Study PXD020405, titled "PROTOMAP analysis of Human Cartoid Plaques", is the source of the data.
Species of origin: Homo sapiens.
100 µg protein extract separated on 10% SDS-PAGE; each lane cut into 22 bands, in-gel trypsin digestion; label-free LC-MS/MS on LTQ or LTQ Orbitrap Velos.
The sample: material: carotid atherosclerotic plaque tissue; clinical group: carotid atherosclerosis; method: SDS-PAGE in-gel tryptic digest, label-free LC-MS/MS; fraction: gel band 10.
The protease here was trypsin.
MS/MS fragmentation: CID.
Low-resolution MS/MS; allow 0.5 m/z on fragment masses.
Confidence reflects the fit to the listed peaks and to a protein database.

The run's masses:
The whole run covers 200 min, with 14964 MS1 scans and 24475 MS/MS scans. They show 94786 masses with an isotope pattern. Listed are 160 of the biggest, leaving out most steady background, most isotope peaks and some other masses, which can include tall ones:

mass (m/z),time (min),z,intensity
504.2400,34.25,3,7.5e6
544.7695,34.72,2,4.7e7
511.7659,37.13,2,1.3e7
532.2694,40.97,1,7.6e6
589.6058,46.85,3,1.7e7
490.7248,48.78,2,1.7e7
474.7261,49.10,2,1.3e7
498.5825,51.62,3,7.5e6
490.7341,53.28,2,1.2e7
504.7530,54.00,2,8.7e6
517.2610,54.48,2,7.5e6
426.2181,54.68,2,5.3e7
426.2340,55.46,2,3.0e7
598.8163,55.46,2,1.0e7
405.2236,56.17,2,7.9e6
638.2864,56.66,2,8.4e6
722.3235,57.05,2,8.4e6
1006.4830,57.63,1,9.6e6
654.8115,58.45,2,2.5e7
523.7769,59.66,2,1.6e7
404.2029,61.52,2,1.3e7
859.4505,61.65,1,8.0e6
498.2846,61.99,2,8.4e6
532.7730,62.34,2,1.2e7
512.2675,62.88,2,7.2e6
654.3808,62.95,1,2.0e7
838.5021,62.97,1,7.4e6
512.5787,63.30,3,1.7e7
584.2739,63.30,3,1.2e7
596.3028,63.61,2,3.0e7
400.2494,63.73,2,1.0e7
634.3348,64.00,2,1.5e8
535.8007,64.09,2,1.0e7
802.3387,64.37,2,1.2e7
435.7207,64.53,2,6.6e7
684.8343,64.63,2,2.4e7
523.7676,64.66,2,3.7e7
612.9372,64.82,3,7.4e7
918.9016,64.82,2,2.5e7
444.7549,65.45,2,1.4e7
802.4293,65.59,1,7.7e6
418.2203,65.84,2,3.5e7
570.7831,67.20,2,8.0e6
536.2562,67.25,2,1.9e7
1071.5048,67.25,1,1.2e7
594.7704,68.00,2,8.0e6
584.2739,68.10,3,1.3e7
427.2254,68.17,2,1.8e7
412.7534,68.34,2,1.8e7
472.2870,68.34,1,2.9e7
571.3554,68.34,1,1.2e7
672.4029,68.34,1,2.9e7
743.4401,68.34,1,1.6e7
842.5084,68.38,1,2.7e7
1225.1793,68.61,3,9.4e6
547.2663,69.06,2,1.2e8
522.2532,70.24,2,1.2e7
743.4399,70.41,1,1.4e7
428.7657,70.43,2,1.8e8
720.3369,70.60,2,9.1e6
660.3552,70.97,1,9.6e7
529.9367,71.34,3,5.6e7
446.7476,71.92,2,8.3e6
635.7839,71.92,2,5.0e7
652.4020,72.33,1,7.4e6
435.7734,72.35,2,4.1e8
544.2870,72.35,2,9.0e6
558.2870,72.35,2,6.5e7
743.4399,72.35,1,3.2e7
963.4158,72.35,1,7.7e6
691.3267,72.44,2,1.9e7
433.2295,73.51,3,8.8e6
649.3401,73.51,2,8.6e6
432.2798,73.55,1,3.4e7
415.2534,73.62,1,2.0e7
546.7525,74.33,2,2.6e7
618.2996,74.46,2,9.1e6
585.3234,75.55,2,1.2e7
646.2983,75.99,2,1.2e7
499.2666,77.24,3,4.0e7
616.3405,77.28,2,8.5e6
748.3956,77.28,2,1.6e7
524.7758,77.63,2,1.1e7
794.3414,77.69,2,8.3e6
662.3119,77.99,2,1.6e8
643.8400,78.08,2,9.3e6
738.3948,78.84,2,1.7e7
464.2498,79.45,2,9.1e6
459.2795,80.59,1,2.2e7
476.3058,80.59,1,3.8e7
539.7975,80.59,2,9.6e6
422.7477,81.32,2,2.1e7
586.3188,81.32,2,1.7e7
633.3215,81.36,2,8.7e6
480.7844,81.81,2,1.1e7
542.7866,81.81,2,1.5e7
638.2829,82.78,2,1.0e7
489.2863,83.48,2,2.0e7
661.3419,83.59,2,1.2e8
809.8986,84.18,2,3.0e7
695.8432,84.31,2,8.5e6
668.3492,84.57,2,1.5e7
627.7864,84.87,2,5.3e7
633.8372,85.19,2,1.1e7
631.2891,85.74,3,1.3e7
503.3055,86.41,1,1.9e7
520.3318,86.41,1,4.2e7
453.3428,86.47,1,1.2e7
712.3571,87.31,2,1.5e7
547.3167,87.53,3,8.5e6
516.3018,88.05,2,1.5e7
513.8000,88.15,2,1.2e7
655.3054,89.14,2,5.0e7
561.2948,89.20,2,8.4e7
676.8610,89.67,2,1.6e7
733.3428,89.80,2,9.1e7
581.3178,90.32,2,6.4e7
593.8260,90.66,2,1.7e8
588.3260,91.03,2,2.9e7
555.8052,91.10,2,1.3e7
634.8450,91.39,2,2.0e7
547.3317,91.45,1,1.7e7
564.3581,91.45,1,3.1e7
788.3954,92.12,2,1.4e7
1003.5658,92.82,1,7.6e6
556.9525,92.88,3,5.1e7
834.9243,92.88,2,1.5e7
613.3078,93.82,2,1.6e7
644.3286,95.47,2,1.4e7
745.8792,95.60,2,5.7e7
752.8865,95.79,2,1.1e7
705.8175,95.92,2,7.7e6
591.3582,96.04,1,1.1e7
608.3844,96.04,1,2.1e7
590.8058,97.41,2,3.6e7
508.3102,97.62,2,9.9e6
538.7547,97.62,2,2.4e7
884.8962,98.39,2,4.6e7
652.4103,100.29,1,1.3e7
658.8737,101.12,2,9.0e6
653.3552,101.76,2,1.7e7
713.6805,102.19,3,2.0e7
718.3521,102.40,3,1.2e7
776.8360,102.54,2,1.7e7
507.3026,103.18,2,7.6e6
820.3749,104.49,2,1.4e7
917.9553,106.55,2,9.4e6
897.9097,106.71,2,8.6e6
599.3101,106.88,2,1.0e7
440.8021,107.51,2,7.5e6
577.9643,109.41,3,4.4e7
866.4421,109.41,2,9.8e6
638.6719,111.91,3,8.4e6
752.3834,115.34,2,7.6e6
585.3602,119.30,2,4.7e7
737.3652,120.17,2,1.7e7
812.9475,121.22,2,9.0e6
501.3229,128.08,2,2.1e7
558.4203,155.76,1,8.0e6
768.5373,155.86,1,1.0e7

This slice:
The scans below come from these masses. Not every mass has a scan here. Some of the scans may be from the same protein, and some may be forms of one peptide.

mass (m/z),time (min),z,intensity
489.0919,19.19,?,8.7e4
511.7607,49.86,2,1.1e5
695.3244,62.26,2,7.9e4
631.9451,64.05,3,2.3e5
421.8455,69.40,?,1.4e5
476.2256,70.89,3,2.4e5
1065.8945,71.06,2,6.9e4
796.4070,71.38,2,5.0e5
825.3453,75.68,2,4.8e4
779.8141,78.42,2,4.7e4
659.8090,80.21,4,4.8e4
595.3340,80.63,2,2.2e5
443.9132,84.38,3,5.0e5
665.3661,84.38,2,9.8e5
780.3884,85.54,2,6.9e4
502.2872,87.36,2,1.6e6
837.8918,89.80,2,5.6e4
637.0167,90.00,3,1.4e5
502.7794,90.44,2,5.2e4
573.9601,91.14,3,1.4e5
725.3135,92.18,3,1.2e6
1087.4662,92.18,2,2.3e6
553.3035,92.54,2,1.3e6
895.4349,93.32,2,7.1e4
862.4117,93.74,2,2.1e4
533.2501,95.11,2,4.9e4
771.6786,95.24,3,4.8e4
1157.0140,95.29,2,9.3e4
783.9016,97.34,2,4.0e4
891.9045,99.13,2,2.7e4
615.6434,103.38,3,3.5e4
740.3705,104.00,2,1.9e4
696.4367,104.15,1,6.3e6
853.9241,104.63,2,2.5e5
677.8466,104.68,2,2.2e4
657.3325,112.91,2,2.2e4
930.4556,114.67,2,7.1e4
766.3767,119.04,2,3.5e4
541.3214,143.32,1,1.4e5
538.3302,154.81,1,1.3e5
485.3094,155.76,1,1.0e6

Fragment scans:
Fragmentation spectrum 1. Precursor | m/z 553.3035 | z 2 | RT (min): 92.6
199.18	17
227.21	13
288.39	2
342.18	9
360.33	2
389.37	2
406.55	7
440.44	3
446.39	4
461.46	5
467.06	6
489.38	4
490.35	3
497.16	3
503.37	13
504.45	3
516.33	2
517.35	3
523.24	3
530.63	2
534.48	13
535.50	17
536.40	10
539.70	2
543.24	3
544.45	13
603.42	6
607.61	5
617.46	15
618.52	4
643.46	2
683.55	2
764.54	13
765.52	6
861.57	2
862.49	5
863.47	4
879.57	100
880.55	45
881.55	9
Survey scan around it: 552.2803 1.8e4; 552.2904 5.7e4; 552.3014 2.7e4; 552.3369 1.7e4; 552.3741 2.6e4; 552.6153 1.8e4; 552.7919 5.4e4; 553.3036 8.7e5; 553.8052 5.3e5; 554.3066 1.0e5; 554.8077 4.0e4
Labelled peaks: 288.39: y2 +LR, 617.46: y5 +Q[+0.9840]EA, 764.54: y6 +F, 342.18: b3 +NKV, 489.38: b4 +F, 461.46: a4, 544.45: prec-H2O 2+, 765.52: y6 iso1
Matches:
1. NKVFQ[+0.9840]EALR [0.65]
2. anything else [0.35]

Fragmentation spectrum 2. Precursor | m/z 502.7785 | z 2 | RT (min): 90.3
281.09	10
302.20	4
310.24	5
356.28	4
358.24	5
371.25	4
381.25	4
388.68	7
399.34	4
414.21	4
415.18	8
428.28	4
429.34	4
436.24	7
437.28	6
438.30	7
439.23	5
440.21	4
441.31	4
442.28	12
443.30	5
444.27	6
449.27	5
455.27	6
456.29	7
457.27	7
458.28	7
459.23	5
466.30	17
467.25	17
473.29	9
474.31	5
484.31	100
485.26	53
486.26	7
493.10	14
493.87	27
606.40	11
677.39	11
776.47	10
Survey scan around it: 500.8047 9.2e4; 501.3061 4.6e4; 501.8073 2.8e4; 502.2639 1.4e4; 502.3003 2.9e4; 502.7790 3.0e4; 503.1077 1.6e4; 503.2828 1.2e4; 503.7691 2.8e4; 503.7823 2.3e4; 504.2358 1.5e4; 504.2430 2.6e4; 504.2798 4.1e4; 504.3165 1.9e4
Labelled peaks: 436.24: y3 +NFR, 606.40: y5 +GL, 677.39: y6 +A, 776.47: y7 +V, 399.34: b4, 456.29: b5 +G, 310.24: b3-H2O, 381.25: b4-H2O, 371.25: a4, 428.28: a5, 493.87: prec-H2O 2+
Matches:
1. Q[+0.9840]VVAGLNFR [0.98]

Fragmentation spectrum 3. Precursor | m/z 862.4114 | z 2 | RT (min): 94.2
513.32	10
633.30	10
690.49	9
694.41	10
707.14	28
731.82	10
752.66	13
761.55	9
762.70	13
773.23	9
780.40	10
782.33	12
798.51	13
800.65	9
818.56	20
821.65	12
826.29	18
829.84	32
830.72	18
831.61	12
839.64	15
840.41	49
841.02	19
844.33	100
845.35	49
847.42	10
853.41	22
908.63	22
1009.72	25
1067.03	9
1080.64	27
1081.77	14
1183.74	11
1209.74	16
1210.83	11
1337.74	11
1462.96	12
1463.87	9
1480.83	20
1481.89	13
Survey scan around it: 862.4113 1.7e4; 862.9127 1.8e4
Labelled peaks: 761.55: y6, 908.63: y7 +F, 1009.72: y8 +T, 1080.64: y9 +A, 1209.74: y10 +E, 1337.74: y11 +Q, 1480.83: b13, 798.51: b8-H2O, 853.41: prec-H2O 2+, 1081.77: y9 iso1, 1210.83: y10 iso1, 1481.89: b13 iso1
Matches:
1. AN[+0.9840]TVQEATFQM[+15.9949]ELPK [0.90]

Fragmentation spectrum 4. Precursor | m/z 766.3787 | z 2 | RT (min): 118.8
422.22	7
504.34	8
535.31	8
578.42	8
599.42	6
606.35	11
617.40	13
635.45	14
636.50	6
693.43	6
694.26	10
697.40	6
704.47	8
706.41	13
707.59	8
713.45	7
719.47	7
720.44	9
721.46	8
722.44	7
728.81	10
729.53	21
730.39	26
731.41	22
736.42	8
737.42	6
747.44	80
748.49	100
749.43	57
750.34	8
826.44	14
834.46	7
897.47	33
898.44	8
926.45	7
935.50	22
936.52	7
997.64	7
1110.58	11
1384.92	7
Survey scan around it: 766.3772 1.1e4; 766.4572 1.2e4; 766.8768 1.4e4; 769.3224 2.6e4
Labelled peaks: 422.22: y4, 535.31: y5 +L, 606.35: y6 +A, 826.44: y8 +GY, 897.47: y9 +A, 635.45: b6, 706.41: b7 +A, 926.45: b9 +GY, 997.64: b10 +A, 1110.58: b11 +L, 504.34: b5-H2O, 617.40: b6-H2O, 636.50: b6 iso1, 898.44: y9 iso1
Matches:
1. SYTVAIAGYALAQM[+15.9949]G [0.85]
2. anything else [0.15]

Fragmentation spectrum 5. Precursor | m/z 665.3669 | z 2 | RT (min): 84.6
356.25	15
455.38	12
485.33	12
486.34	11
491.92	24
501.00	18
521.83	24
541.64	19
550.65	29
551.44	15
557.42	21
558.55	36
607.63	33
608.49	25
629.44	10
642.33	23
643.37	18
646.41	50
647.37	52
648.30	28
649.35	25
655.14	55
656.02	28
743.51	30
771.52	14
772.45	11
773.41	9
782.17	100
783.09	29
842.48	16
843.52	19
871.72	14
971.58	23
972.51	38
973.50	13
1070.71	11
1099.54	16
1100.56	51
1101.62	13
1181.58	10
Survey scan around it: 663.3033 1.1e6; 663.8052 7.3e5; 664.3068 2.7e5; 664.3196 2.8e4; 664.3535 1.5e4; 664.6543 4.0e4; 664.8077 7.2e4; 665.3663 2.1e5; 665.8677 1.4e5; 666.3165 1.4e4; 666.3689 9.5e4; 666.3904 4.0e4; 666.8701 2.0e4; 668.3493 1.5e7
Labelled peaks: 557.42: y5, 743.51: y7 +AD, 871.72: y8 +K, 501.00: y9 2+ +E, 558.55: y10 2+ +D, 607.63: y11 2+ +V, 1070.71: b10, 356.25: y3-NH3
Matches:
1. DVDEKADIALIK [0.99]

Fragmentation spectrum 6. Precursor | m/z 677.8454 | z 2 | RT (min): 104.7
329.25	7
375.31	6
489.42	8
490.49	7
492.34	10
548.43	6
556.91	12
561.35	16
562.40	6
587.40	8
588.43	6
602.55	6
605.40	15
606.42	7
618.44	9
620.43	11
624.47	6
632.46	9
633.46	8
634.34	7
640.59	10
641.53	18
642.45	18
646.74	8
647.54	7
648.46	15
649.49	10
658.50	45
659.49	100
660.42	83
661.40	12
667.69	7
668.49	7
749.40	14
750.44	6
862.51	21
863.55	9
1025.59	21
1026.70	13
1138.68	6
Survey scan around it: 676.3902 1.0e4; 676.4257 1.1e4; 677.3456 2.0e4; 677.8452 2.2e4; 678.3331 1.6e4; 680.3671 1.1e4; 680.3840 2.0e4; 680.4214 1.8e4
Labelled peaks: 375.31: y3 +SLR, 489.42: y4 +N, 863.55: y7 +LNM[+15.9949], 329.25: b3 +NTL, 492.34: b4 +Y, 605.40: b5 +L, 618.44: y5-H2O, 561.35: y9-H2O 2+, 587.40: b5-H2O, 606.42: b5 iso1
Matches:
1. NTLYLNM[+15.9949]NSLR [0.99]

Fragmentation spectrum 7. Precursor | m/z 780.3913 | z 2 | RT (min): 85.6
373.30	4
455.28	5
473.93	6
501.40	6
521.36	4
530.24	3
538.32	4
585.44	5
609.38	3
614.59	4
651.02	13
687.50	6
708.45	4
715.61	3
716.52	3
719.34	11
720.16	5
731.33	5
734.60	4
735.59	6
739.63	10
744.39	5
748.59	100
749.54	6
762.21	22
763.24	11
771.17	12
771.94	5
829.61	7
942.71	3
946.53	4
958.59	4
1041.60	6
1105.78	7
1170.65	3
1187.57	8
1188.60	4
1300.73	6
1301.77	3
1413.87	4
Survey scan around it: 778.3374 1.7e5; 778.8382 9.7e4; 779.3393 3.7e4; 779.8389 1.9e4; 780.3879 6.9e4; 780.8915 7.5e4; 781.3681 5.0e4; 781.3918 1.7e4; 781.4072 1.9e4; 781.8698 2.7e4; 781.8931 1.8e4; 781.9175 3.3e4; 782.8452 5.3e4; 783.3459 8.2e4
Labelled peaks: 373.30: y3 +LIK, 501.40: y4 +Q, 614.59: y5 +L, 715.61: y6 +T, 829.61: y7 +N, 958.59: y8 +E, 1105.78: y9 +M[+15.9949], 455.28: b6, 731.33: b8 +M[+15.9949]E, 946.53: b10 +NT, 1187.57: b12 +LQ, 1300.73: b13 +L, 1413.87: b14 +I, 1041.60: b11-H2O, 1170.65: b12-NH3, 771.17: prec-H2O 2+, 1188.60: b12 iso1, 1301.77: b13 iso1
Matches:
1. PGGGGEM[+15.9949]ENTLQLIK [0.95]

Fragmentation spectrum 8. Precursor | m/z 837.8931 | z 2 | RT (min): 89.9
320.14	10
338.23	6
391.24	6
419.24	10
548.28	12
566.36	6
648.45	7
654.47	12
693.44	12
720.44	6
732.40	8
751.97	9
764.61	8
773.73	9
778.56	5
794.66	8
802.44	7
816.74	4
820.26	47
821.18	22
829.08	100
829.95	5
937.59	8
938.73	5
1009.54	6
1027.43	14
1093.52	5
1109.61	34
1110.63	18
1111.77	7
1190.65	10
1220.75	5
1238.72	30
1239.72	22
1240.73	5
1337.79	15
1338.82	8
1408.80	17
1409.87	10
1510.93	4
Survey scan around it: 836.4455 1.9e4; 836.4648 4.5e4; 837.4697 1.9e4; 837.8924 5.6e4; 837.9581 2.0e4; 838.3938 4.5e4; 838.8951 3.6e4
Labelled peaks: nothing assigned
Matches: no peptide assigned

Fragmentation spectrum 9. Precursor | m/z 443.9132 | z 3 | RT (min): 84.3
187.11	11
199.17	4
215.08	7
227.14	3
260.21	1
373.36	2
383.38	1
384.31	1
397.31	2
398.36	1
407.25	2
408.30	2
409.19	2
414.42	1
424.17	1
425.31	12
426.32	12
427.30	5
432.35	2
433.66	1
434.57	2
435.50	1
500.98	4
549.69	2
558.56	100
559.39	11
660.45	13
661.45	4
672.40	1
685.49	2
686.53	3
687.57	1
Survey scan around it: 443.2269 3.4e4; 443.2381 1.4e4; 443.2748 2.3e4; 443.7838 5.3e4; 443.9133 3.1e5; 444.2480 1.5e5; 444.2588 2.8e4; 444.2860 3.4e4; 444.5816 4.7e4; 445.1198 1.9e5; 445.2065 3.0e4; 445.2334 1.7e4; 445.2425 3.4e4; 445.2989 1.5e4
Labelled peaks: 500.98: y9 2+, 558.56: y10 2+ +D, 215.08: b2 +DV, 426.32: y4-H2O, 187.11: a2 or y3 2+
Matches:
1. DVDEKADIALIK [0.90]

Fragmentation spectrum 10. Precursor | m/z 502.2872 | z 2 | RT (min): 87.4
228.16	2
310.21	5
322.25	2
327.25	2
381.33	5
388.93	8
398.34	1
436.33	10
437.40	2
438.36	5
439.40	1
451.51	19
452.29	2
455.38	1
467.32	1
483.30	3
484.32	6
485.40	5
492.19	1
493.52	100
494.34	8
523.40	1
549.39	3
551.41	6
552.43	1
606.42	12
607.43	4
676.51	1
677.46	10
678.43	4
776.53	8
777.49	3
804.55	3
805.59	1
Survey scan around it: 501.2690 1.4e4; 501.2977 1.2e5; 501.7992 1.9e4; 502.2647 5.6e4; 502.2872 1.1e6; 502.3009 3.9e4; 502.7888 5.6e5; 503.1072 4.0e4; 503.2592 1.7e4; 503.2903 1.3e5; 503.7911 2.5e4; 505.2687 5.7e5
Compared with scan 2, this peptide measures about 0.98 Da lighter. The peaks in common include that scan's y3, y5, y6 and y7.
Labelled peaks: 322.25: y2 +FR, 436.33: y3 +N, 549.39: y4 +L, 606.42: y5 +G, 677.46: y6 +A, 776.53: y7 +V, 388.93: y7 2+, 228.16: b2 +QV, 327.25: b3 +V, 398.34: b4 +A, 455.38: b5 +G, 310.21: b3-NH3, 381.33: b4-NH3, 551.41: b6-NH3, 493.52: prec-H2O 2+, 552.43: b6-NH3 iso1, 607.43: y5 iso1, 678.43: y6 iso1, 777.49: y7 iso1
Matches:
1. QVVAGLNFR [0.99]

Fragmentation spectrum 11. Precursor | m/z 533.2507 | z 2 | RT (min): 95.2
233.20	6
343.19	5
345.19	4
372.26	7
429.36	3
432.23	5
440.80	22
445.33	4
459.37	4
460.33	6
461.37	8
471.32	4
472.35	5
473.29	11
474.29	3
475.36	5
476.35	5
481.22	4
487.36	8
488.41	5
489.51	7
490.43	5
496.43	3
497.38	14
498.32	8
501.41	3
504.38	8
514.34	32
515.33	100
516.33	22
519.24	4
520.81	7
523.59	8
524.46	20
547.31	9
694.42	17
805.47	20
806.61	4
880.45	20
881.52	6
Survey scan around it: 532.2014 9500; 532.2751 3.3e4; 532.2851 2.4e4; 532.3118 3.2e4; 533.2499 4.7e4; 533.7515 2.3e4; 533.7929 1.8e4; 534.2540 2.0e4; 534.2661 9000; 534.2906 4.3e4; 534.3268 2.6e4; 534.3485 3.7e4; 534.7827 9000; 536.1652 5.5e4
Labelled peaks: 460.33: y3 +WVR, 547.31: y4 +S, 694.42: y5 +M[+15.9949], 880.45: y6 +W, 440.80: y6 2+, 476.35: y7 2+ +A, 372.26: b3 +NAW, 519.24: b4 +M[+15.9949], 524.46: prec-H2O 2+, 881.52: y6 iso1
Matches:
1. NAWM[+15.9949]SWVR [0.99]

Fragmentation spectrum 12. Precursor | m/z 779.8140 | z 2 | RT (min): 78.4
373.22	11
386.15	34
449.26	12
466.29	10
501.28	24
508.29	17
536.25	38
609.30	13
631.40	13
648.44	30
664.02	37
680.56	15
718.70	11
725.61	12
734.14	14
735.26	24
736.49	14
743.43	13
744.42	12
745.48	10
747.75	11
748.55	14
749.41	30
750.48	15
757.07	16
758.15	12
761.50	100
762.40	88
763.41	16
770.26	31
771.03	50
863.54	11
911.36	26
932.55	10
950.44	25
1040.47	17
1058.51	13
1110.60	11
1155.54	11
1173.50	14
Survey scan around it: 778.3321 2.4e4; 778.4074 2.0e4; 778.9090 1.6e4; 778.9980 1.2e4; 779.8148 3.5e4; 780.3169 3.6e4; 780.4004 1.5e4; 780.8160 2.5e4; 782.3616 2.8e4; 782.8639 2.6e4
Labelled peaks: 386.15: y4, 501.28: y5 +D, 648.44: y6 +F, 749.41: y7 +T, 863.54: y8 +N, 950.44: y9 +S, 1110.60: y10 +C[+57.0215], 449.26: b4, 609.30: b5 +C[+57.0215], 911.36: b8 +SNT, 1058.51: b9 +F, 1173.50: b10 +D, 631.40: y6-NH3, 1040.47: b9-H2O, 1155.54: b10-H2O, 771.03: prec-H2O 2+, 750.48: y7 iso1
Matches:
1. [-17.0265]-QSSYC[+57.0215]SNTFDGPGR [0.99]

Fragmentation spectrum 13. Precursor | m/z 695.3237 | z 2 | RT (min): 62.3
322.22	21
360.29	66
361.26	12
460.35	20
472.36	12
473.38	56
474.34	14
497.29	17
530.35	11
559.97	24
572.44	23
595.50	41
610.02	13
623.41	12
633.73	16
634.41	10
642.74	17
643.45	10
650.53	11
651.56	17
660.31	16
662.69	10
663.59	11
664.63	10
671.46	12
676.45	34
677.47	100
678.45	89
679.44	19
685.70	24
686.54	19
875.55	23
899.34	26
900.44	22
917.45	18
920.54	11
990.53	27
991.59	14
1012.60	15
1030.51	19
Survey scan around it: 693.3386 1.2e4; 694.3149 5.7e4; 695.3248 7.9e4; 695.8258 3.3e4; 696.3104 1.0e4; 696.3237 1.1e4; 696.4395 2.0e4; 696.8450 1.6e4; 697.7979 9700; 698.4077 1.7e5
Labelled peaks: 360.29: y3 +GQR, 473.38: y4 +L, 572.44: y5 +V, 875.55: y7 +C[+71.0371]E, 990.53: y8 +D, 559.97: y9 2+ +Q, 595.50: y10 2+ +A, 917.45: b8, 1030.51: b9 +L, 497.29: b5-H2O, 1012.60: b9-H2O, 361.26: y3 iso1, 474.34: y4 iso1, 991.59: y8 iso1
Matches:
1. EAAQDC[+71.0371]EVLGQR [0.75]
2. anything else [0.25]

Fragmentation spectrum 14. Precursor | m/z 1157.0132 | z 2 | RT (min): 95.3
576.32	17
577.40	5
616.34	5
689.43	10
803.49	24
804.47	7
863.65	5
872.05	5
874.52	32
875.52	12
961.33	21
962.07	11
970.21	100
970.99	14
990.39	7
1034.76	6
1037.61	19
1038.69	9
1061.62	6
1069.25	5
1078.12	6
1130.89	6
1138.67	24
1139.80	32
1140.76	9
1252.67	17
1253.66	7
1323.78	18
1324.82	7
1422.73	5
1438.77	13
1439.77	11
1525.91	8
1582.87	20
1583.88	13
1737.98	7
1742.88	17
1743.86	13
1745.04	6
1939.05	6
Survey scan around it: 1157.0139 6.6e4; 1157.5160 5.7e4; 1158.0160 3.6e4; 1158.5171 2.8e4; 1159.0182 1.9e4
Labelled peaks: 576.32: y4, 689.43: y5 +L, 803.49: y6 +N, 874.52: y7 +A, 1037.61: y8 +Y, 1138.67: y9 +T, 1252.67: y10 +N, 1323.78: y11 +A, 1438.77: y12 +D, 1525.91: y13 +S, 1582.87: y14 +G, 1742.88: y15 +C[+57.0215], 872.05: y15 2+, 1939.05: y17 +PV, 970.21: y17 2+, 1034.76: y18 2+ +E, 1078.12: y19 2+ +S, 990.39: b10, 1061.62: b11 +A, 1737.98: b17, 1069.25: y19-H2O 2+, 1422.73: b14-NH3, 577.40: y4 iso1, 804.47: y6 iso1, 1038.69: y8 iso1, 1253.66: y10 iso1, 1324.82: y11 iso1, 1439.77: y12 iso1, 1583.88: y14 iso1, 1743.86: y15 iso1
Matches:
1. ASSEPVC[+57.0215]GSDANTYANLC[+57.0215]QLR [0.99]

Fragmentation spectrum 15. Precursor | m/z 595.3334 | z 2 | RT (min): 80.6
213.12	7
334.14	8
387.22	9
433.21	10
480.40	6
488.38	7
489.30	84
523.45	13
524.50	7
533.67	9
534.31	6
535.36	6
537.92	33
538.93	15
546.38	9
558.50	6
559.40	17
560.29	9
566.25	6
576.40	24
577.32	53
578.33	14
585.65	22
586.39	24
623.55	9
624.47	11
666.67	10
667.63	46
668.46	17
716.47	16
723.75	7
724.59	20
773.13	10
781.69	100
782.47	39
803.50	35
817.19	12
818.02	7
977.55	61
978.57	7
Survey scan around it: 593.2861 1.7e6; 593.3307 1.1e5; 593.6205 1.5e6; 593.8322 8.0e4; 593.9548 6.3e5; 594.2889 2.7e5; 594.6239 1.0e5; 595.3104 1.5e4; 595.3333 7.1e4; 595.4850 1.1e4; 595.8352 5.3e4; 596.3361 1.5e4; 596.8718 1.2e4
Labelled peaks: 433.21: y4, 546.38: y5 +L, 716.47: y7 +GL, 803.50: y8 +S, 977.55: y9 +C[+71.0371], 489.30: y9 2+, 213.12: b2 +LV, 387.22: b3 +C[+71.0371], 480.40: y9-H2O 2+, 586.39: prec-H2O 2+, 978.57: y9 iso1
Matches:
1. LVC[+71.0371]SGLLQASK [0.90]

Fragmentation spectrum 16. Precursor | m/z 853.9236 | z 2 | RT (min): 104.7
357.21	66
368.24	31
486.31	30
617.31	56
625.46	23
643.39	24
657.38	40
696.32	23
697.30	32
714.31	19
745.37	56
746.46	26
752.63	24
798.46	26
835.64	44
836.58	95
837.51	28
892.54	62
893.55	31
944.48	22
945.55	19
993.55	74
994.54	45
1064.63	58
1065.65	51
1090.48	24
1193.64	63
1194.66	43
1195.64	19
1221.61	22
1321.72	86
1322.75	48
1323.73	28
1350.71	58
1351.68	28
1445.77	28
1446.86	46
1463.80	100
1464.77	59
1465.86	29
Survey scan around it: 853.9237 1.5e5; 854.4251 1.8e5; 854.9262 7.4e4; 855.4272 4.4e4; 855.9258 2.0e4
Labelled peaks: 357.21: y3 +LPK, 486.31: y4 +E, 617.31: y5 +M, 745.37: y6 +Q, 892.54: y7 +F, 993.55: y8 +T, 1064.63: y9 +A, 1193.64: y10 +E, 1321.72: y11 +Q, 643.39: b6, 714.31: b7 +A, 1090.48: b10 +TFQ, 1221.61: b11 +M, 1350.71: b12 +E, 1463.80: b13 +L, 752.63: y13-H2O 2+, 368.24: b4-H2O, 625.46: b6-H2O, 696.32: b7-H2O, 798.46: b8-NH3, 944.48: b9-H2O, 1445.77: b13-H2O, 746.46: y6 iso1, 893.55: y7 iso1, 994.54: y8 iso1, 1194.66: y10 iso1, 1322.75: y11 iso1, 1351.68: b12 iso1, 1464.77: b13 iso1
Matches:
1. ANTVQEATFQMELPK [0.99]

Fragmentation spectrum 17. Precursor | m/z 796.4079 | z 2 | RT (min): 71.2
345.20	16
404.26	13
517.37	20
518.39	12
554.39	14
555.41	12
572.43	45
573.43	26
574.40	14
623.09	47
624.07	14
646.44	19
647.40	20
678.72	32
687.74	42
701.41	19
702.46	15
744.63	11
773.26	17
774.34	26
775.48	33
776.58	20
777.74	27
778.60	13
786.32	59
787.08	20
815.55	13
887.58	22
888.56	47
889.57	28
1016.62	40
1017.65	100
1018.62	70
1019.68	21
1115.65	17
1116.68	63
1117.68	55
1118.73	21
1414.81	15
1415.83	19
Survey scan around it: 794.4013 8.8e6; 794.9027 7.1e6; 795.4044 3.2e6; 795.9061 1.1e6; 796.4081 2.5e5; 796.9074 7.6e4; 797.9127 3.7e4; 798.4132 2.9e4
Labelled peaks: 573.43: y4, 775.48: y6 +MA, 888.56: y7 +L, 1016.62: y9 +AG, 345.20: b3 +AIC[+57.0215], 646.44: b6 +TEA, 776.58: y6 iso1, 889.57: y7 iso1
Matches:
1. AIC[+57.0215]TEAGLMALRER picked at isotope +1 [0.65]
2. anything else [0.35]

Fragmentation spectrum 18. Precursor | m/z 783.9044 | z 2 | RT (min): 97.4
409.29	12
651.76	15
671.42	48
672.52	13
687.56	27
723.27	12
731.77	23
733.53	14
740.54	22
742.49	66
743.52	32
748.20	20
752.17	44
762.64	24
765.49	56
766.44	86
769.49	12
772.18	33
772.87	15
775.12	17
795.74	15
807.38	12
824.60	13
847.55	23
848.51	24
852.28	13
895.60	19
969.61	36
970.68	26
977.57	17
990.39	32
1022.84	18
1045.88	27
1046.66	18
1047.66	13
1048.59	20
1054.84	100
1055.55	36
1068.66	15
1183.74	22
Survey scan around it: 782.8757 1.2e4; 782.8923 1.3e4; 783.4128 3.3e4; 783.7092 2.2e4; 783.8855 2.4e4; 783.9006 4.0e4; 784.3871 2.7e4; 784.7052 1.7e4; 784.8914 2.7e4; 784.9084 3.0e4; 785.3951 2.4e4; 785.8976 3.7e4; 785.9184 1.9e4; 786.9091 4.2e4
Labelled peaks: 671.42: y7, 742.49: y8 +A, 969.61: y10 +NI, 1068.66: y11 +V, 1183.74: y12 +D, 748.20: y15 2+ +PDV, 824.60: b8, 895.60: b9 +A, 807.38: b8-NH3, 672.52: y7 iso1, 743.52: y8 iso1, 970.68: y10 iso1
Matches:
1. APDVDVNIAGPDAALK picked at isotope +1 [0.45]
2. anything else [0.55]

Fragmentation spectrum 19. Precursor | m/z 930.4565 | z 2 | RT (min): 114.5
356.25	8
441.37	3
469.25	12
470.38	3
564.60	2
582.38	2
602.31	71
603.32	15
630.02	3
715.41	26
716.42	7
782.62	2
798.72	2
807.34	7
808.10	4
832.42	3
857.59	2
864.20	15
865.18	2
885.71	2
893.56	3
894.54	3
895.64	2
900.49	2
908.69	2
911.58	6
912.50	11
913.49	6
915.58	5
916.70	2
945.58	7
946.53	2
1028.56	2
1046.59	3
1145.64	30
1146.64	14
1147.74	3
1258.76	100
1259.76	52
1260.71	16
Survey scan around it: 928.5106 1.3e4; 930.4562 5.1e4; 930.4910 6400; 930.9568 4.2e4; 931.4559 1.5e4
Labelled peaks: 602.31: y5, 715.41: y6 +I, 915.58: y8 +TV, 832.42: b7, 945.58: b8 +I, 1046.59: b9 +T, 1145.64: b10 +V, 1258.76: b11 +I, 630.02: b11 2+, 864.20: b15 2+, 603.32: y5 iso1, 716.42: y6 iso1, 916.70: y8 iso1, 946.53: b8 iso1, 1146.64: b10 iso1, 1259.76: b11 iso1
Matches:
1. RGNEDIM[+15.9949]ITVIPEEID [0.90]

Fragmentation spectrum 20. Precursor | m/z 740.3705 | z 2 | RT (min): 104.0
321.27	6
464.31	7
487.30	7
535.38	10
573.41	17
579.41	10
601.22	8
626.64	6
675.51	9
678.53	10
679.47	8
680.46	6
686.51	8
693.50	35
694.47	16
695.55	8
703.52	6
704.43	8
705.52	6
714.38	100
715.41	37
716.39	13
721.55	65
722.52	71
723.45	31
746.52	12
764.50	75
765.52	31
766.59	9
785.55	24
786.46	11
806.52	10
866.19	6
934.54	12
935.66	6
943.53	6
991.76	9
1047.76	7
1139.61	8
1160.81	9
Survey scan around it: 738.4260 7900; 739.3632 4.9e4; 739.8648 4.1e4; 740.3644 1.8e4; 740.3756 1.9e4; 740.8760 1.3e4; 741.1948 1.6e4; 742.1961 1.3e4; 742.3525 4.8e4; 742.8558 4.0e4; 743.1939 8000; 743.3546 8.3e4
Labelled peaks: 321.27: y3 +SSK, 535.38: y5 +TL, 693.50: y7 +GT, 764.50: y8 +A, 675.51: y7-H2O, 746.52: y8-H2O, 694.47: y7 iso1, 765.52: y8 iso1
Matches:
1. QDLMN[+0.9840]IAGTTLSSK [0.20]
2. Q[+0.9840]DLMNIAGTTLSSK [0.15]
3. anything else [0.65]
Positional isomers that this scan does not fully resolve.

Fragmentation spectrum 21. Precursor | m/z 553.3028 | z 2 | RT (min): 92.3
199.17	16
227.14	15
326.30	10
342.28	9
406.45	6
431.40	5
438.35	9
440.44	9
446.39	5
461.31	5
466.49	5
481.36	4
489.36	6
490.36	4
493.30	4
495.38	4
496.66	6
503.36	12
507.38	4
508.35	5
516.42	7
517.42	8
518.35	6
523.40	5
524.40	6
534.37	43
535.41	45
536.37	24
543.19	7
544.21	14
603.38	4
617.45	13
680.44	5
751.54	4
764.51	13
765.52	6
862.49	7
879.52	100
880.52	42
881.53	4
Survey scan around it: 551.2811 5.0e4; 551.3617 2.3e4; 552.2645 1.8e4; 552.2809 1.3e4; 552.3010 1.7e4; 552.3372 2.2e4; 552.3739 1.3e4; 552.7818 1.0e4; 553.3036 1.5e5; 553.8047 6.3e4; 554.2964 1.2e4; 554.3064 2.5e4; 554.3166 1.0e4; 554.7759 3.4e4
Labelled peaks: 617.45: y5, 764.51: y6 +F, 342.28: b3 +NKV, 489.36: b4 +F, 544.21: prec-H2O 2+, 765.52: y6 iso1
Matches:
1. NKVFQ[+0.9840]EALR [0.25]
2. N[+0.9840]KVFQEALR [0.10]
3. anything else [0.65]
Positional isomers that this scan does not fully resolve.

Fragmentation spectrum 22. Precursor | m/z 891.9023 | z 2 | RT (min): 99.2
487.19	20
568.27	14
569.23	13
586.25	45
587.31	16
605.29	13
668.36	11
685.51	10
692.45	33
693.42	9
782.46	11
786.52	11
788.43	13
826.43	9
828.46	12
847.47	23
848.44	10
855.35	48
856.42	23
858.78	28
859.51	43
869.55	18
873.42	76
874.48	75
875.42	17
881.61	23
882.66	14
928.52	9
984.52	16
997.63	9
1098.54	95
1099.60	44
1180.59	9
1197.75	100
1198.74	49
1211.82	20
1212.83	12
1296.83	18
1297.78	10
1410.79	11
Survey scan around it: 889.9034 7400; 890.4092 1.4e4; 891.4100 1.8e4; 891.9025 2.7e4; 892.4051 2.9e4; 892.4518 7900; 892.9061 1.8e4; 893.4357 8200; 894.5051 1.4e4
Labelled peaks: nothing assigned
Matches: no confident match

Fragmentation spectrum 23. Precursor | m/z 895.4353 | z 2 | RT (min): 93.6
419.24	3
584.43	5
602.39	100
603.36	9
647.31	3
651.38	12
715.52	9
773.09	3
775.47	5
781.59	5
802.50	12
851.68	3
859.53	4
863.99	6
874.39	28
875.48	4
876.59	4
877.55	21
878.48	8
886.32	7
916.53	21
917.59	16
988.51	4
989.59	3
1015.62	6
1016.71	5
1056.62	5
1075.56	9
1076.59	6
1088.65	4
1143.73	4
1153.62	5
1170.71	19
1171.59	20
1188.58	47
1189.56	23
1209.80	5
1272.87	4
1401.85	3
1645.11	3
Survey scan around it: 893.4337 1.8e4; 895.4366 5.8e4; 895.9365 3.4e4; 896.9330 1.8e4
Labelled peaks: 602.39: y6, 715.52: y7 +L, 802.50: y8 +S, 916.53: y9 +N, 1015.62: y10 +V, 1143.73: y11 +Q, 1401.85: y13 +EE, 781.59: y14 2+ +C[+57.0215], 647.31: b5, 775.47: b6 +Q, 874.39: b7 +V, 988.51: b8 +N, 1075.56: b9 +S, 1188.58: b10 +L, 584.43: y6-H2O, 1171.59: b10-NH3, 603.36: y6 iso1, 875.48: b7 iso1, 1076.59: b9 iso1, 1189.56: b10 iso1
Matches:
1. DIC[+57.0215]EEQVNSLPGSITK [0.99]

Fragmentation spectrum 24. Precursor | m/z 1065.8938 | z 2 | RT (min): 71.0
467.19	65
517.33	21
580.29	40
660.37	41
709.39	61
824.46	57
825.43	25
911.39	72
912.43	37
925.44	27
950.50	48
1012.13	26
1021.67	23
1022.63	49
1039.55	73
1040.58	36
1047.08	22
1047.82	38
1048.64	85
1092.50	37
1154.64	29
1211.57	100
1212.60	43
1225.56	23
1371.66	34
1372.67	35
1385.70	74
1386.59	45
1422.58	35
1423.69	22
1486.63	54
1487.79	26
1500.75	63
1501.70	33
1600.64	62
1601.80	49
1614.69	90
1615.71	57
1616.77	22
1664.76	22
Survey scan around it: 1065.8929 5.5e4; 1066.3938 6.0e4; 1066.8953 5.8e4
Labelled peaks: 467.19: y3 +C[+57.0215]C[+57.0215]K, 580.29: y4 +L, 709.39: y5 +E, 824.46: y6 +D, 911.39: y7 +S, 1039.55: y8 +Q, 1154.64: y9 +D, 1211.57: y10 +G, 1385.70: y11 +C[+71.0371], 1500.75: y12 +D, 1614.69: y13 +N, 950.50: y16 2+ +DGI, 517.33: b5, 1092.50: b10, 1422.58: b13 +QSD, 1664.76: b15 +EL, 1021.67: y17-H2O 2+, 825.43: y6 iso1, 912.43: y7 iso1, 1040.58: y8 iso1, 1212.60: y10 iso1, 1386.59: y11 iso1, 1423.69: b13 iso1, 1501.70: y12 iso1, 1615.71: y13 iso1
Matches:
1. AC[+57.0215]DGINDC[+71.0371]GDQSDELC[+57.0215]C[+57.0215]K [0.90]

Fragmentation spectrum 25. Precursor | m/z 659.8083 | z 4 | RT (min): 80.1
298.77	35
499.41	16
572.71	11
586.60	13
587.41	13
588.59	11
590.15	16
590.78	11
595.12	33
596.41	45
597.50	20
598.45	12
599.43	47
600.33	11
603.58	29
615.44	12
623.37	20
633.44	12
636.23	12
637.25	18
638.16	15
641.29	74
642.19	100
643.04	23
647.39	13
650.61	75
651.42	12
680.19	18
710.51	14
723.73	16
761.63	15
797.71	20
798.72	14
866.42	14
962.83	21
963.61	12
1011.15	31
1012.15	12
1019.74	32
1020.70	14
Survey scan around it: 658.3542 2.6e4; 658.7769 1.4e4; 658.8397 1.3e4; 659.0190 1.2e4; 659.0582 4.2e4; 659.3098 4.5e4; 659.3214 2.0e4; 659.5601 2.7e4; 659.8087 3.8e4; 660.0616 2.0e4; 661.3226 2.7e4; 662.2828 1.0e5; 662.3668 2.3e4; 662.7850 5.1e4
Labelled peaks: nothing assigned
Matches: unidentified

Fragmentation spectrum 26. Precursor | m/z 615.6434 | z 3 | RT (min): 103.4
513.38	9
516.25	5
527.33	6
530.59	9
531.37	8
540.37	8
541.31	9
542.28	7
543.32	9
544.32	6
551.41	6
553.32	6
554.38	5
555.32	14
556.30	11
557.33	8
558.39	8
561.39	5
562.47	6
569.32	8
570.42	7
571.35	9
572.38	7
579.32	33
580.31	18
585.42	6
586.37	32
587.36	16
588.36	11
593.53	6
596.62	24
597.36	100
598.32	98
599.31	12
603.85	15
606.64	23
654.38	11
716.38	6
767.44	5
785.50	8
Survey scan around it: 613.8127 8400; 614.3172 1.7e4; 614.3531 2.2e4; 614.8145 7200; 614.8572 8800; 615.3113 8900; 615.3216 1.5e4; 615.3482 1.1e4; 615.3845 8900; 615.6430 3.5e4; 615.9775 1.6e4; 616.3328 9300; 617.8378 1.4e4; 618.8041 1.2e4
Labelled peaks: 716.38: y6, 596.62: y11 2+, 541.31: b5, 654.38: b6 +I, 571.35: y5-NH3, 767.44: b7-H2O
Matches:
1. TENPVIMGLSSQN[+0.9840]GQLR [0.50]
2. TENPVIMGLSSQ[+0.9840]NGQLR [0.05]
3. anything else [0.45]
Positional isomers that this scan does not fully resolve.

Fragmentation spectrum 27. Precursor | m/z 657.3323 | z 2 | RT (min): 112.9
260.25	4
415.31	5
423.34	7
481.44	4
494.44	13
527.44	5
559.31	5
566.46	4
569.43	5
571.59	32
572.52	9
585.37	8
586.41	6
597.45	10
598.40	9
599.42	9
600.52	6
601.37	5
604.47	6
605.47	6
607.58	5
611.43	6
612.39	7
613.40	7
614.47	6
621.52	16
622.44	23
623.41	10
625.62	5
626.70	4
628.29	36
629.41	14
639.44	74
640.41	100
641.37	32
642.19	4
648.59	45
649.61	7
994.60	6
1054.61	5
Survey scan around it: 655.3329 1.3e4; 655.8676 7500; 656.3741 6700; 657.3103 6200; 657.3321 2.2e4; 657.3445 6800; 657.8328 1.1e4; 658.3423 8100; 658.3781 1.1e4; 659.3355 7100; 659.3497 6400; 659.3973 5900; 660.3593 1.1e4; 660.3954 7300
Labelled peaks: 260.25: y2 +LK, 423.34: y3 +Y, 494.44: y4 +A, 607.58: y5 +L, 994.60: y8 +C[+57.0215]NL, 571.59: y9 2+ +M[+15.9949], 1054.61: b9, 648.59: prec-H2O 2+
Matches:
1. ATM[+15.9949]C[+57.0215]NLLAYLK [0.99]

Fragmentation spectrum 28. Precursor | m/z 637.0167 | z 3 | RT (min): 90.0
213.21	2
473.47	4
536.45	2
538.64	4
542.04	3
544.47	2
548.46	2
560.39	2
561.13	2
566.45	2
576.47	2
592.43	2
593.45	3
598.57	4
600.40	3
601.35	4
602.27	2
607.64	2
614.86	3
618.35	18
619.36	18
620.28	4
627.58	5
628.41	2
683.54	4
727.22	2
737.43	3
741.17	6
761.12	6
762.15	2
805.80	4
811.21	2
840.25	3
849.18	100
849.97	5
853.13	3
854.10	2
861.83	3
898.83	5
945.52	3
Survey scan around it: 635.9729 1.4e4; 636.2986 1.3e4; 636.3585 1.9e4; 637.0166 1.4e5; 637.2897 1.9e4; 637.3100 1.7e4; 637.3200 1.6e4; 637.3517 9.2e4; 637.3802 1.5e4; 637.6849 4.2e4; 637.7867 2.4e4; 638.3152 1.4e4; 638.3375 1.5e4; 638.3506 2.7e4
Labelled peaks: 560.39: y5, 542.04: y10 2+, 683.54: y13 2+ +GLI, 741.17: y14 2+ +D, 849.18: y16 2+ +SE, 213.21: b2 +IV, 601.35: b6, 602.27: b6 iso1
Matches:
1. IVSEDGLIVTNAHVVTNK [0.99]

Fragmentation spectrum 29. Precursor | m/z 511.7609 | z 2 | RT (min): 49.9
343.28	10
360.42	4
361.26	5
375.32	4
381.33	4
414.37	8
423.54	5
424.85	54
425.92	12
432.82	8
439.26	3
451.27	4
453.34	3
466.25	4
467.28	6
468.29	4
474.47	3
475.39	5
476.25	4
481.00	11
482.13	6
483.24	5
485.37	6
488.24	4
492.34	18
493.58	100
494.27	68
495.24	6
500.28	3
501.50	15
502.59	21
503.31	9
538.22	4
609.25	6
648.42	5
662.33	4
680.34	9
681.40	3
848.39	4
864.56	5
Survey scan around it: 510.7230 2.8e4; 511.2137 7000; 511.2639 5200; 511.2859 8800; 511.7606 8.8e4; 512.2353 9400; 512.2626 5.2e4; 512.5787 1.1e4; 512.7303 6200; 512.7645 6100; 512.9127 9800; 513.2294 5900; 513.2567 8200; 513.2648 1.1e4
Labelled peaks: 343.28: y3 +PVK, 414.37: y4 +A, 485.37: y5 +A, 648.42: y6 +Y, 864.56: y8 +TD, 432.82: y8 2+, 375.32: b4, 538.22: b5 +Y, 609.25: b6 +A, 680.34: b7 +A, 662.33: b7-H2O, 502.59: prec-H2O 2+, 681.40: b7 iso1
Matches:
1. GTTDYAAPVK [0.99]

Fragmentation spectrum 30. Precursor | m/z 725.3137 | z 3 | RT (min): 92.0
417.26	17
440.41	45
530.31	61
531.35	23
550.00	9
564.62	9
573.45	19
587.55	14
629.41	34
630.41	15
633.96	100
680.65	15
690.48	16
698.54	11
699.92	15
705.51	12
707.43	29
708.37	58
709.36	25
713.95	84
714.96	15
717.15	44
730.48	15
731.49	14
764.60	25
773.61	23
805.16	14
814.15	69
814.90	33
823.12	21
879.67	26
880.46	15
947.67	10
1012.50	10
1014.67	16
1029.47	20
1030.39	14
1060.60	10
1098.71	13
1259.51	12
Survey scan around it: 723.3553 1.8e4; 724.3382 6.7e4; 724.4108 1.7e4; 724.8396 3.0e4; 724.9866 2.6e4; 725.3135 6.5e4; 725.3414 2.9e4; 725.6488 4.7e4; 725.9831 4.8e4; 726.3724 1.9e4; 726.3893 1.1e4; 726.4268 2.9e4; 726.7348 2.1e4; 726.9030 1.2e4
Labelled peaks: 417.26: y3 +QNR, 530.31: y4 +I, 629.41: y5 +V, 730.48: y6 +T, 573.45: y10 2+, 1029.47: b8, 773.61: b13 2+, 823.12: b14 2+ +V, 879.67: b15 2+ +I, 947.67: y16-H2O 2+, 713.95: b12-H2O 2+, 764.60: b13-H2O 2+, 814.15: b14-H2O 2+, 1012.50: b8-NH3 or y9-H2O, 531.35: y4 iso1, 630.41: y5 iso1, 1030.39: b8 iso1
Matches:
1. VYC[+57.0215]DM[+15.9949]NTEN[+0.9840]GGWTVIQNR [0.85]
2. anything else [0.15]

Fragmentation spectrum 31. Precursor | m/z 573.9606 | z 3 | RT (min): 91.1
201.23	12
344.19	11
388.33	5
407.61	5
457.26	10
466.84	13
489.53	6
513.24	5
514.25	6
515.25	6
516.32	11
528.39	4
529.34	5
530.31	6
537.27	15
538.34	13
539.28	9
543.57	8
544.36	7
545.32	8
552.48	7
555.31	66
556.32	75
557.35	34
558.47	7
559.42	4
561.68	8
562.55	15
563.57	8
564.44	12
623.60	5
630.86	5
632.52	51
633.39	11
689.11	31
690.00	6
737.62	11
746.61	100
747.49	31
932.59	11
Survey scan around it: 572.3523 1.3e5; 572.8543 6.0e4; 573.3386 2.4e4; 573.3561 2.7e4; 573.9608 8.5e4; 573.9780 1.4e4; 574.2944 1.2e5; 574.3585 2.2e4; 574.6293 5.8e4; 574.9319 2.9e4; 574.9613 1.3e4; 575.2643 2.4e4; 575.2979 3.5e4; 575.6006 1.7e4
Labelled peaks: 689.11: y6, 552.48: y10 2+, 746.61: y14 2+, 516.32: b6 or b11 2+, 690.00: y6 iso1
Matches:
1. LGGAGC[+57.0215]TMGLLMALQAR [0.60]
2. anything else [0.40]

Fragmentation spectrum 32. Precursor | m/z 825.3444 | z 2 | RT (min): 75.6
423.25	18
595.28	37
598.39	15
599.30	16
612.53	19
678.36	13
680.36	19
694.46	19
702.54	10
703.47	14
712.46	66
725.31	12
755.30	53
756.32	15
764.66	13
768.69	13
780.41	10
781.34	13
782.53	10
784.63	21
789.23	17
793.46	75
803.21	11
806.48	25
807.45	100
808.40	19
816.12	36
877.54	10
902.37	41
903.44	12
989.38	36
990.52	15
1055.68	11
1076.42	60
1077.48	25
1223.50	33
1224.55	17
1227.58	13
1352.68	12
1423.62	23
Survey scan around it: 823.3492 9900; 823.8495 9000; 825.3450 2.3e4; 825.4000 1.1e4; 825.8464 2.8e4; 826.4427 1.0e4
Labelled peaks: 423.25: y3 +M[+15.9949]EK, 595.28: y5 +GD, 755.30: y6 +C[+57.0215], 902.37: y7 +F, 989.38: y8 +S, 1076.42: y9 +S, 1223.50: y10 +M[+15.9949], 612.53: y10 2+, 1423.62: y12 +AE, 712.46: y12 2+, 1227.58: b11, 703.47: y12-H2O 2+, 877.54: b8-H2O, 816.12: prec-H2O 2+, 756.32: y6 iso1, 903.44: y7 iso1, 990.52: y8 iso1, 1077.48: y9 iso1, 1224.55: y10 iso1
Matches:
1. LLAEM[+15.9949]SSFC[+57.0215]GDM[+15.9949]EK [0.99]

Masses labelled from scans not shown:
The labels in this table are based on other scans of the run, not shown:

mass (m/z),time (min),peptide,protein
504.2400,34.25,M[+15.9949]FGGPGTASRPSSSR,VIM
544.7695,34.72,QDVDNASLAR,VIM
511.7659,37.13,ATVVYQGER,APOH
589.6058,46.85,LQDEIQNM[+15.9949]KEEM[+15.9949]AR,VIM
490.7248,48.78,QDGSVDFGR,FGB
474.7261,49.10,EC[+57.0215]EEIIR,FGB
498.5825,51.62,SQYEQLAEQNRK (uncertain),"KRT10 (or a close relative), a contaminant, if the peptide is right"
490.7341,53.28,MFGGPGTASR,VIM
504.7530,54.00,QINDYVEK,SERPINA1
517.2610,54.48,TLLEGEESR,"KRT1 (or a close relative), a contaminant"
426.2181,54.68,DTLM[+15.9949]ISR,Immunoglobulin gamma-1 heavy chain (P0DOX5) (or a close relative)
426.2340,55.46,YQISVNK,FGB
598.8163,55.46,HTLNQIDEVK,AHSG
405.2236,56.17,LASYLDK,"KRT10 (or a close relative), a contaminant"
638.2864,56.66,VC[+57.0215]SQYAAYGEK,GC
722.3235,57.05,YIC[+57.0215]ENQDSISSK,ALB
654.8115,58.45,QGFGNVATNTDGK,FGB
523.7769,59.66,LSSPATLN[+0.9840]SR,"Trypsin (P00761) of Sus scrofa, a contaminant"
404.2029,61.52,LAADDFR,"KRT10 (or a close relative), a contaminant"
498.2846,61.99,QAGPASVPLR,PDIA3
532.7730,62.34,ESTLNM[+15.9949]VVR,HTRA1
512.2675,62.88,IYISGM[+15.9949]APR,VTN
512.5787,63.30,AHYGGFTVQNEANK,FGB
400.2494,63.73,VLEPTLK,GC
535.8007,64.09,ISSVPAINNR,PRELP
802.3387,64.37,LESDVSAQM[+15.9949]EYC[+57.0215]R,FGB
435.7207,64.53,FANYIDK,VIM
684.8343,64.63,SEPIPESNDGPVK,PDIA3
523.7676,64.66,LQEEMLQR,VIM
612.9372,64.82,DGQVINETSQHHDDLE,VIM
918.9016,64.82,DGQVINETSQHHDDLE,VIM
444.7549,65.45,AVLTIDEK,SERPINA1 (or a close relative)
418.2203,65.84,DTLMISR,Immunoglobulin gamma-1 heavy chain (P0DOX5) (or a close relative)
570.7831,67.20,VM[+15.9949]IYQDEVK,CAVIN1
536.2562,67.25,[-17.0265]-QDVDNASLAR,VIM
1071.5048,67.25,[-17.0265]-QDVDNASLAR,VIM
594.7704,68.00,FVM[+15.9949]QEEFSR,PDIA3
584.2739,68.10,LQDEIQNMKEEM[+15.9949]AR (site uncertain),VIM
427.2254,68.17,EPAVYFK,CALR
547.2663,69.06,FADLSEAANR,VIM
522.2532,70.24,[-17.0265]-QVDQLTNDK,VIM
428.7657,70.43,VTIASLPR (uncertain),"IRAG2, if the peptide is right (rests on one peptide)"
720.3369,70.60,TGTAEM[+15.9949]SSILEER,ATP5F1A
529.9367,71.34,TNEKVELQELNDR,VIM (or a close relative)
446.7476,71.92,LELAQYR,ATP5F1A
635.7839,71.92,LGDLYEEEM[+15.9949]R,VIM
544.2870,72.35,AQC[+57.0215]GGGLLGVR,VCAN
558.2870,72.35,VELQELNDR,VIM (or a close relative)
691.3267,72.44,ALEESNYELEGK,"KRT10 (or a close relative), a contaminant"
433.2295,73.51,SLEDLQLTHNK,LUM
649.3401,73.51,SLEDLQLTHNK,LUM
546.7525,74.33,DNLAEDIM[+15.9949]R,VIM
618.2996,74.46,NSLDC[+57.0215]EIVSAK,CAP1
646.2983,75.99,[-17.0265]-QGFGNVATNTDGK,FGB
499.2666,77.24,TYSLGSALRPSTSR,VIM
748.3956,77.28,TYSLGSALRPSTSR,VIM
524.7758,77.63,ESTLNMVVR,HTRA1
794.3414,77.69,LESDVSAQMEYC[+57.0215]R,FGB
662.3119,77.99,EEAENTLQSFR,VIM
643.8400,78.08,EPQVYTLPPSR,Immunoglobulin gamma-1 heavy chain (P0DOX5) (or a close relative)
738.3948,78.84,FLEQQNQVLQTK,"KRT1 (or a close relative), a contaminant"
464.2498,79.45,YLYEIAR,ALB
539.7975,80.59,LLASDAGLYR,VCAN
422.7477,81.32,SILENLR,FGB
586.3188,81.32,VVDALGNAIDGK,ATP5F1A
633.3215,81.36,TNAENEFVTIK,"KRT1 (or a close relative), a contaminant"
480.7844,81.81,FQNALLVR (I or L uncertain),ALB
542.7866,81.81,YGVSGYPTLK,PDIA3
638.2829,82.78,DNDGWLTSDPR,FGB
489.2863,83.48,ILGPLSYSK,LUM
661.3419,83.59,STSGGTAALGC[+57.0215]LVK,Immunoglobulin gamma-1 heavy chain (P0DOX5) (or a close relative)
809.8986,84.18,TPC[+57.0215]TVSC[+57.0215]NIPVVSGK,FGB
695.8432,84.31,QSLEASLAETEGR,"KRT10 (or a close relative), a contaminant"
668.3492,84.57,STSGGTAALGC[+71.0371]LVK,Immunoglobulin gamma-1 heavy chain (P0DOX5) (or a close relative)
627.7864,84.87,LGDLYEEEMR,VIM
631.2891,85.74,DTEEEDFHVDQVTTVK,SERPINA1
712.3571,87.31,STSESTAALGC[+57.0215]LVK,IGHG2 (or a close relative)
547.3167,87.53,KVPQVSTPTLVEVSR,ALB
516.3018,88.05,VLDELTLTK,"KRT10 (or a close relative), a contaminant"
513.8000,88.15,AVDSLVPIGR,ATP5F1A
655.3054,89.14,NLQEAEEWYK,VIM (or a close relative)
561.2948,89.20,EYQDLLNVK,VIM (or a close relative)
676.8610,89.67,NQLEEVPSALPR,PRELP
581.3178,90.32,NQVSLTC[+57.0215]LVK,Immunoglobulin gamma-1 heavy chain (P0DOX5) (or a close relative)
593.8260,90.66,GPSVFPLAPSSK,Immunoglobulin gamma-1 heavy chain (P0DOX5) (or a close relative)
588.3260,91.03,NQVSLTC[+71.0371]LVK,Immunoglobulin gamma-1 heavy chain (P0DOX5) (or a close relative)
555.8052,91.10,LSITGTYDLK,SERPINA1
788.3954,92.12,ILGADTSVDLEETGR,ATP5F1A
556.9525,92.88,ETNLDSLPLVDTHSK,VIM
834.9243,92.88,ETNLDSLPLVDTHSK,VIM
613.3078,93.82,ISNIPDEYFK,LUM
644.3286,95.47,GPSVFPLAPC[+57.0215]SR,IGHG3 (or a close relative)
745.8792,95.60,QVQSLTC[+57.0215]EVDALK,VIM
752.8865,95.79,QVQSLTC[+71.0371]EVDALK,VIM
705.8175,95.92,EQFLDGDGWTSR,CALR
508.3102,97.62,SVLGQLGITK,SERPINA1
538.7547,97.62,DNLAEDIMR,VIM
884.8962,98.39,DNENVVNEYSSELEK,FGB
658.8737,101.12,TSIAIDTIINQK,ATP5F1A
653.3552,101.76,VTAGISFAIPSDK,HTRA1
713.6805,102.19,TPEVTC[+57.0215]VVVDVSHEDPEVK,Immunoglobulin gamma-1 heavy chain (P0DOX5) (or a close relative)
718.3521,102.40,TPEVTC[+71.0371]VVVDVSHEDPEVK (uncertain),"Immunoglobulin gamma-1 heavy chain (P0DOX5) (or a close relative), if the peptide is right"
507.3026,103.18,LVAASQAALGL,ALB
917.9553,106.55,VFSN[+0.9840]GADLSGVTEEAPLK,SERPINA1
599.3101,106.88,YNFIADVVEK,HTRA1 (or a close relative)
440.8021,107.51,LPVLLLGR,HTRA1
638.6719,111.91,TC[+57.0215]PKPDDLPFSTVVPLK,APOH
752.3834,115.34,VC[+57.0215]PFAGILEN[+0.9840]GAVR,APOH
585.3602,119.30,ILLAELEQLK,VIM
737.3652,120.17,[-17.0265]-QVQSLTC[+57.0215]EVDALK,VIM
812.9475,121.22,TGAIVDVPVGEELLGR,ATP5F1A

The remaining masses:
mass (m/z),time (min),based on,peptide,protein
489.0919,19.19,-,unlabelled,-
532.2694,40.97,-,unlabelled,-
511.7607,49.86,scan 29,GTTDYAAPVK,IGHV3-15
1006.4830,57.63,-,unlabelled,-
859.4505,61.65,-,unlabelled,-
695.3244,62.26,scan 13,EAAQDC[+71.0371]EVLGQR (uncertain),"TBXAS1, if the peptide is right"
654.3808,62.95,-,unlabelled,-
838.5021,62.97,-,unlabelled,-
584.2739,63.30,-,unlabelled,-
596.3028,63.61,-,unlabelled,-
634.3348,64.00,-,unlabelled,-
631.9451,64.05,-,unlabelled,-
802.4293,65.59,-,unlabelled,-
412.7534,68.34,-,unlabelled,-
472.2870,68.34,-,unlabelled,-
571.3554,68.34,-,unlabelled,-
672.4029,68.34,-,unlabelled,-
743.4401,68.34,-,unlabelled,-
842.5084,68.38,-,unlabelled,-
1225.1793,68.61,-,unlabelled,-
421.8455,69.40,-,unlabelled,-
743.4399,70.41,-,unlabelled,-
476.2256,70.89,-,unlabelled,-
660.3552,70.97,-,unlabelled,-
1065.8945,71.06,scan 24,AC[+57.0215]DGINDC[+71.0371]GDQSDELC[+57.0215]C[+57.0215]K,CFI
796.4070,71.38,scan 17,AIC[+57.0215]TEAGLMALRER picked at isotope +1 (uncertain),"PSMC1, if the peptide is right"
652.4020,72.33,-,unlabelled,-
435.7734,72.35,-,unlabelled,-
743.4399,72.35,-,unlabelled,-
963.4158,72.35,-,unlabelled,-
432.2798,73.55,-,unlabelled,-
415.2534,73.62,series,"likely a PEG-type polymer or detergent, in a series with steps of C2H4O",-
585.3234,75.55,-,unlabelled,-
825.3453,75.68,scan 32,LLAEM[+15.9949]SSFC[+57.0215]GDM[+15.9949]EK,API5
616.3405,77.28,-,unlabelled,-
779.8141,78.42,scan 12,[-17.0265]-QSSYC[+57.0215]SNTFDGPGR,MMP19
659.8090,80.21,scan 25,unlabelled,-
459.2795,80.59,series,"likely a PEG-type polymer or detergent, in a series with steps of C2H4O",-
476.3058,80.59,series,"likely a PEG-type polymer or detergent, in a series with steps of C2H4O",-
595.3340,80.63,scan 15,LVC[+71.0371]SGLLQASK,PCYOX1
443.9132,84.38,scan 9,DVDEKADIALIK,HTRA1
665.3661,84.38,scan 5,DVDEKADIALIK,HTRA1
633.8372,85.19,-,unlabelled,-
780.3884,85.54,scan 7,PGGGGEM[+15.9949]ENTLQLIK,OLFML3
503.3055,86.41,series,"likely a PEG-type polymer or detergent, in a series with steps of C2H4O",-
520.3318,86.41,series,"likely a PEG-type polymer or detergent, in a series with steps of C2H4O",-
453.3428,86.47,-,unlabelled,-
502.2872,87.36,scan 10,QVVAGLNFR,KNG1
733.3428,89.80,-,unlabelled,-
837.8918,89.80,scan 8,unlabelled,-
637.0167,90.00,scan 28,IVSEDGLIVTNAHVVTNK,HTRA1
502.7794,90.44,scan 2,Q[+0.9840]VVAGLNFR,KNG1
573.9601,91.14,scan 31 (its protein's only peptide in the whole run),LGGAGC[+57.0215]TMGLLMALQAR (uncertain),"ADGRA1, if the peptide is right (rests on one peptide)"
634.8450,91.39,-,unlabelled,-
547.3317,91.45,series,"likely a PEG-type polymer or detergent, in a series with steps of C2H4O",-
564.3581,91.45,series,"likely a PEG-type polymer or detergent, in a series with steps of C2H4O",-
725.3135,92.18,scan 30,VYC[+57.0215]DM[+15.9949]NTEN[+0.9840]GGWTVIQNR,FGB
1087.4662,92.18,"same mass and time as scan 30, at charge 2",VYC[+57.0215]DM[+15.9949]NTEN[+0.9840]GGWTVIQNR,FGB
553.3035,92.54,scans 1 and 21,NKVFQ[+0.9840]EALR (uncertain),"UNC45A, if the peptide is right"
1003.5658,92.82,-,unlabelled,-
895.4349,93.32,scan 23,DIC[+57.0215]EEQVNSLPGSITK,C3
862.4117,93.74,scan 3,AN[+0.9840]TVQEATFQM[+15.9949]ELPK,ITIH4
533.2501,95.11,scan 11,NAWM[+15.9949]SWVR,IGHV3-15
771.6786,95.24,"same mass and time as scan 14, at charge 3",ASSEPVC[+57.0215]GSDANTYANLC[+57.0215]QLR,HTRA1
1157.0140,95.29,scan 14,ASSEPVC[+57.0215]GSDANTYANLC[+57.0215]QLR,HTRA1
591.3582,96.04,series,"likely a PEG-type polymer or detergent, in a series with steps of C2H4O",-
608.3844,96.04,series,"likely a PEG-type polymer or detergent, in a series with steps of C2H4O",-
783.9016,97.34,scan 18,APDVDVNIAGPDAALK picked at isotope +1 (only a guess),"AHNAK, if the peptide is right"
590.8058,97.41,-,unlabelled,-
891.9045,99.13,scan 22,unlabelled,-
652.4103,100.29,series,"likely a PEG-type polymer or detergent, in a series with steps of C2H4O",-
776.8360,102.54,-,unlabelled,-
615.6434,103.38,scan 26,TENPVIMGLSSQN[+0.9840]GQLR (uncertain),"DDX6, if the peptide is right"
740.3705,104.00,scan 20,QDLMN[+0.9840]IAGTTLSSK (only a guess),"CCT2, if the peptide is right"
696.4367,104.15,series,"likely a PEG-type polymer or detergent, in a series with steps of C2H4O",-
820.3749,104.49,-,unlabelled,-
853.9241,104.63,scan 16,ANTVQEATFQMELPK,ITIH4
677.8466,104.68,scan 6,NTLYLNM[+15.9949]NSLR,Immunoglobulin gamma-1 heavy chain (P0DOX5)
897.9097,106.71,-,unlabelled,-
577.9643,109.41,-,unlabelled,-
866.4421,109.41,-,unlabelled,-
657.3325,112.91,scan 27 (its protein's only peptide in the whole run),ATM[+15.9949]C[+57.0215]NLLAYLK,IFIT2 (rests on one peptide)
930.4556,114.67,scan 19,RGNEDIM[+15.9949]ITVIPEEID,HTRA1
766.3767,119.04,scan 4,SYTVAIAGYALAQM[+15.9949]G,C3
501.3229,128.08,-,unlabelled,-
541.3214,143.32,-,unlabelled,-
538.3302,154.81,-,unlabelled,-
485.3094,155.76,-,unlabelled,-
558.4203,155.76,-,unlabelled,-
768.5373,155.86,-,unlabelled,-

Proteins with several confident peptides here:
- Scans 4 and 23: 2 peptides of Complement C3 (C3, P01024). These scans cover residues 1156-1171 and 1186-1200 of its 1663 residues.
- Scans 5, 9, 14, 19 and 28: 4 peptides of Serine protease HTRA1 (HTRA1, Q92743). These scans cover residues 113-133, 208-225, 244-255 and 464-479 of its 480 residues.
- Scans 11 and 29: 2 peptides of Immunoglobulin heavy variable 3-15 (IGHV3-15, A0A0B4J1V0). These scans cover residues 50-57 and 77-86 of its 119 residues.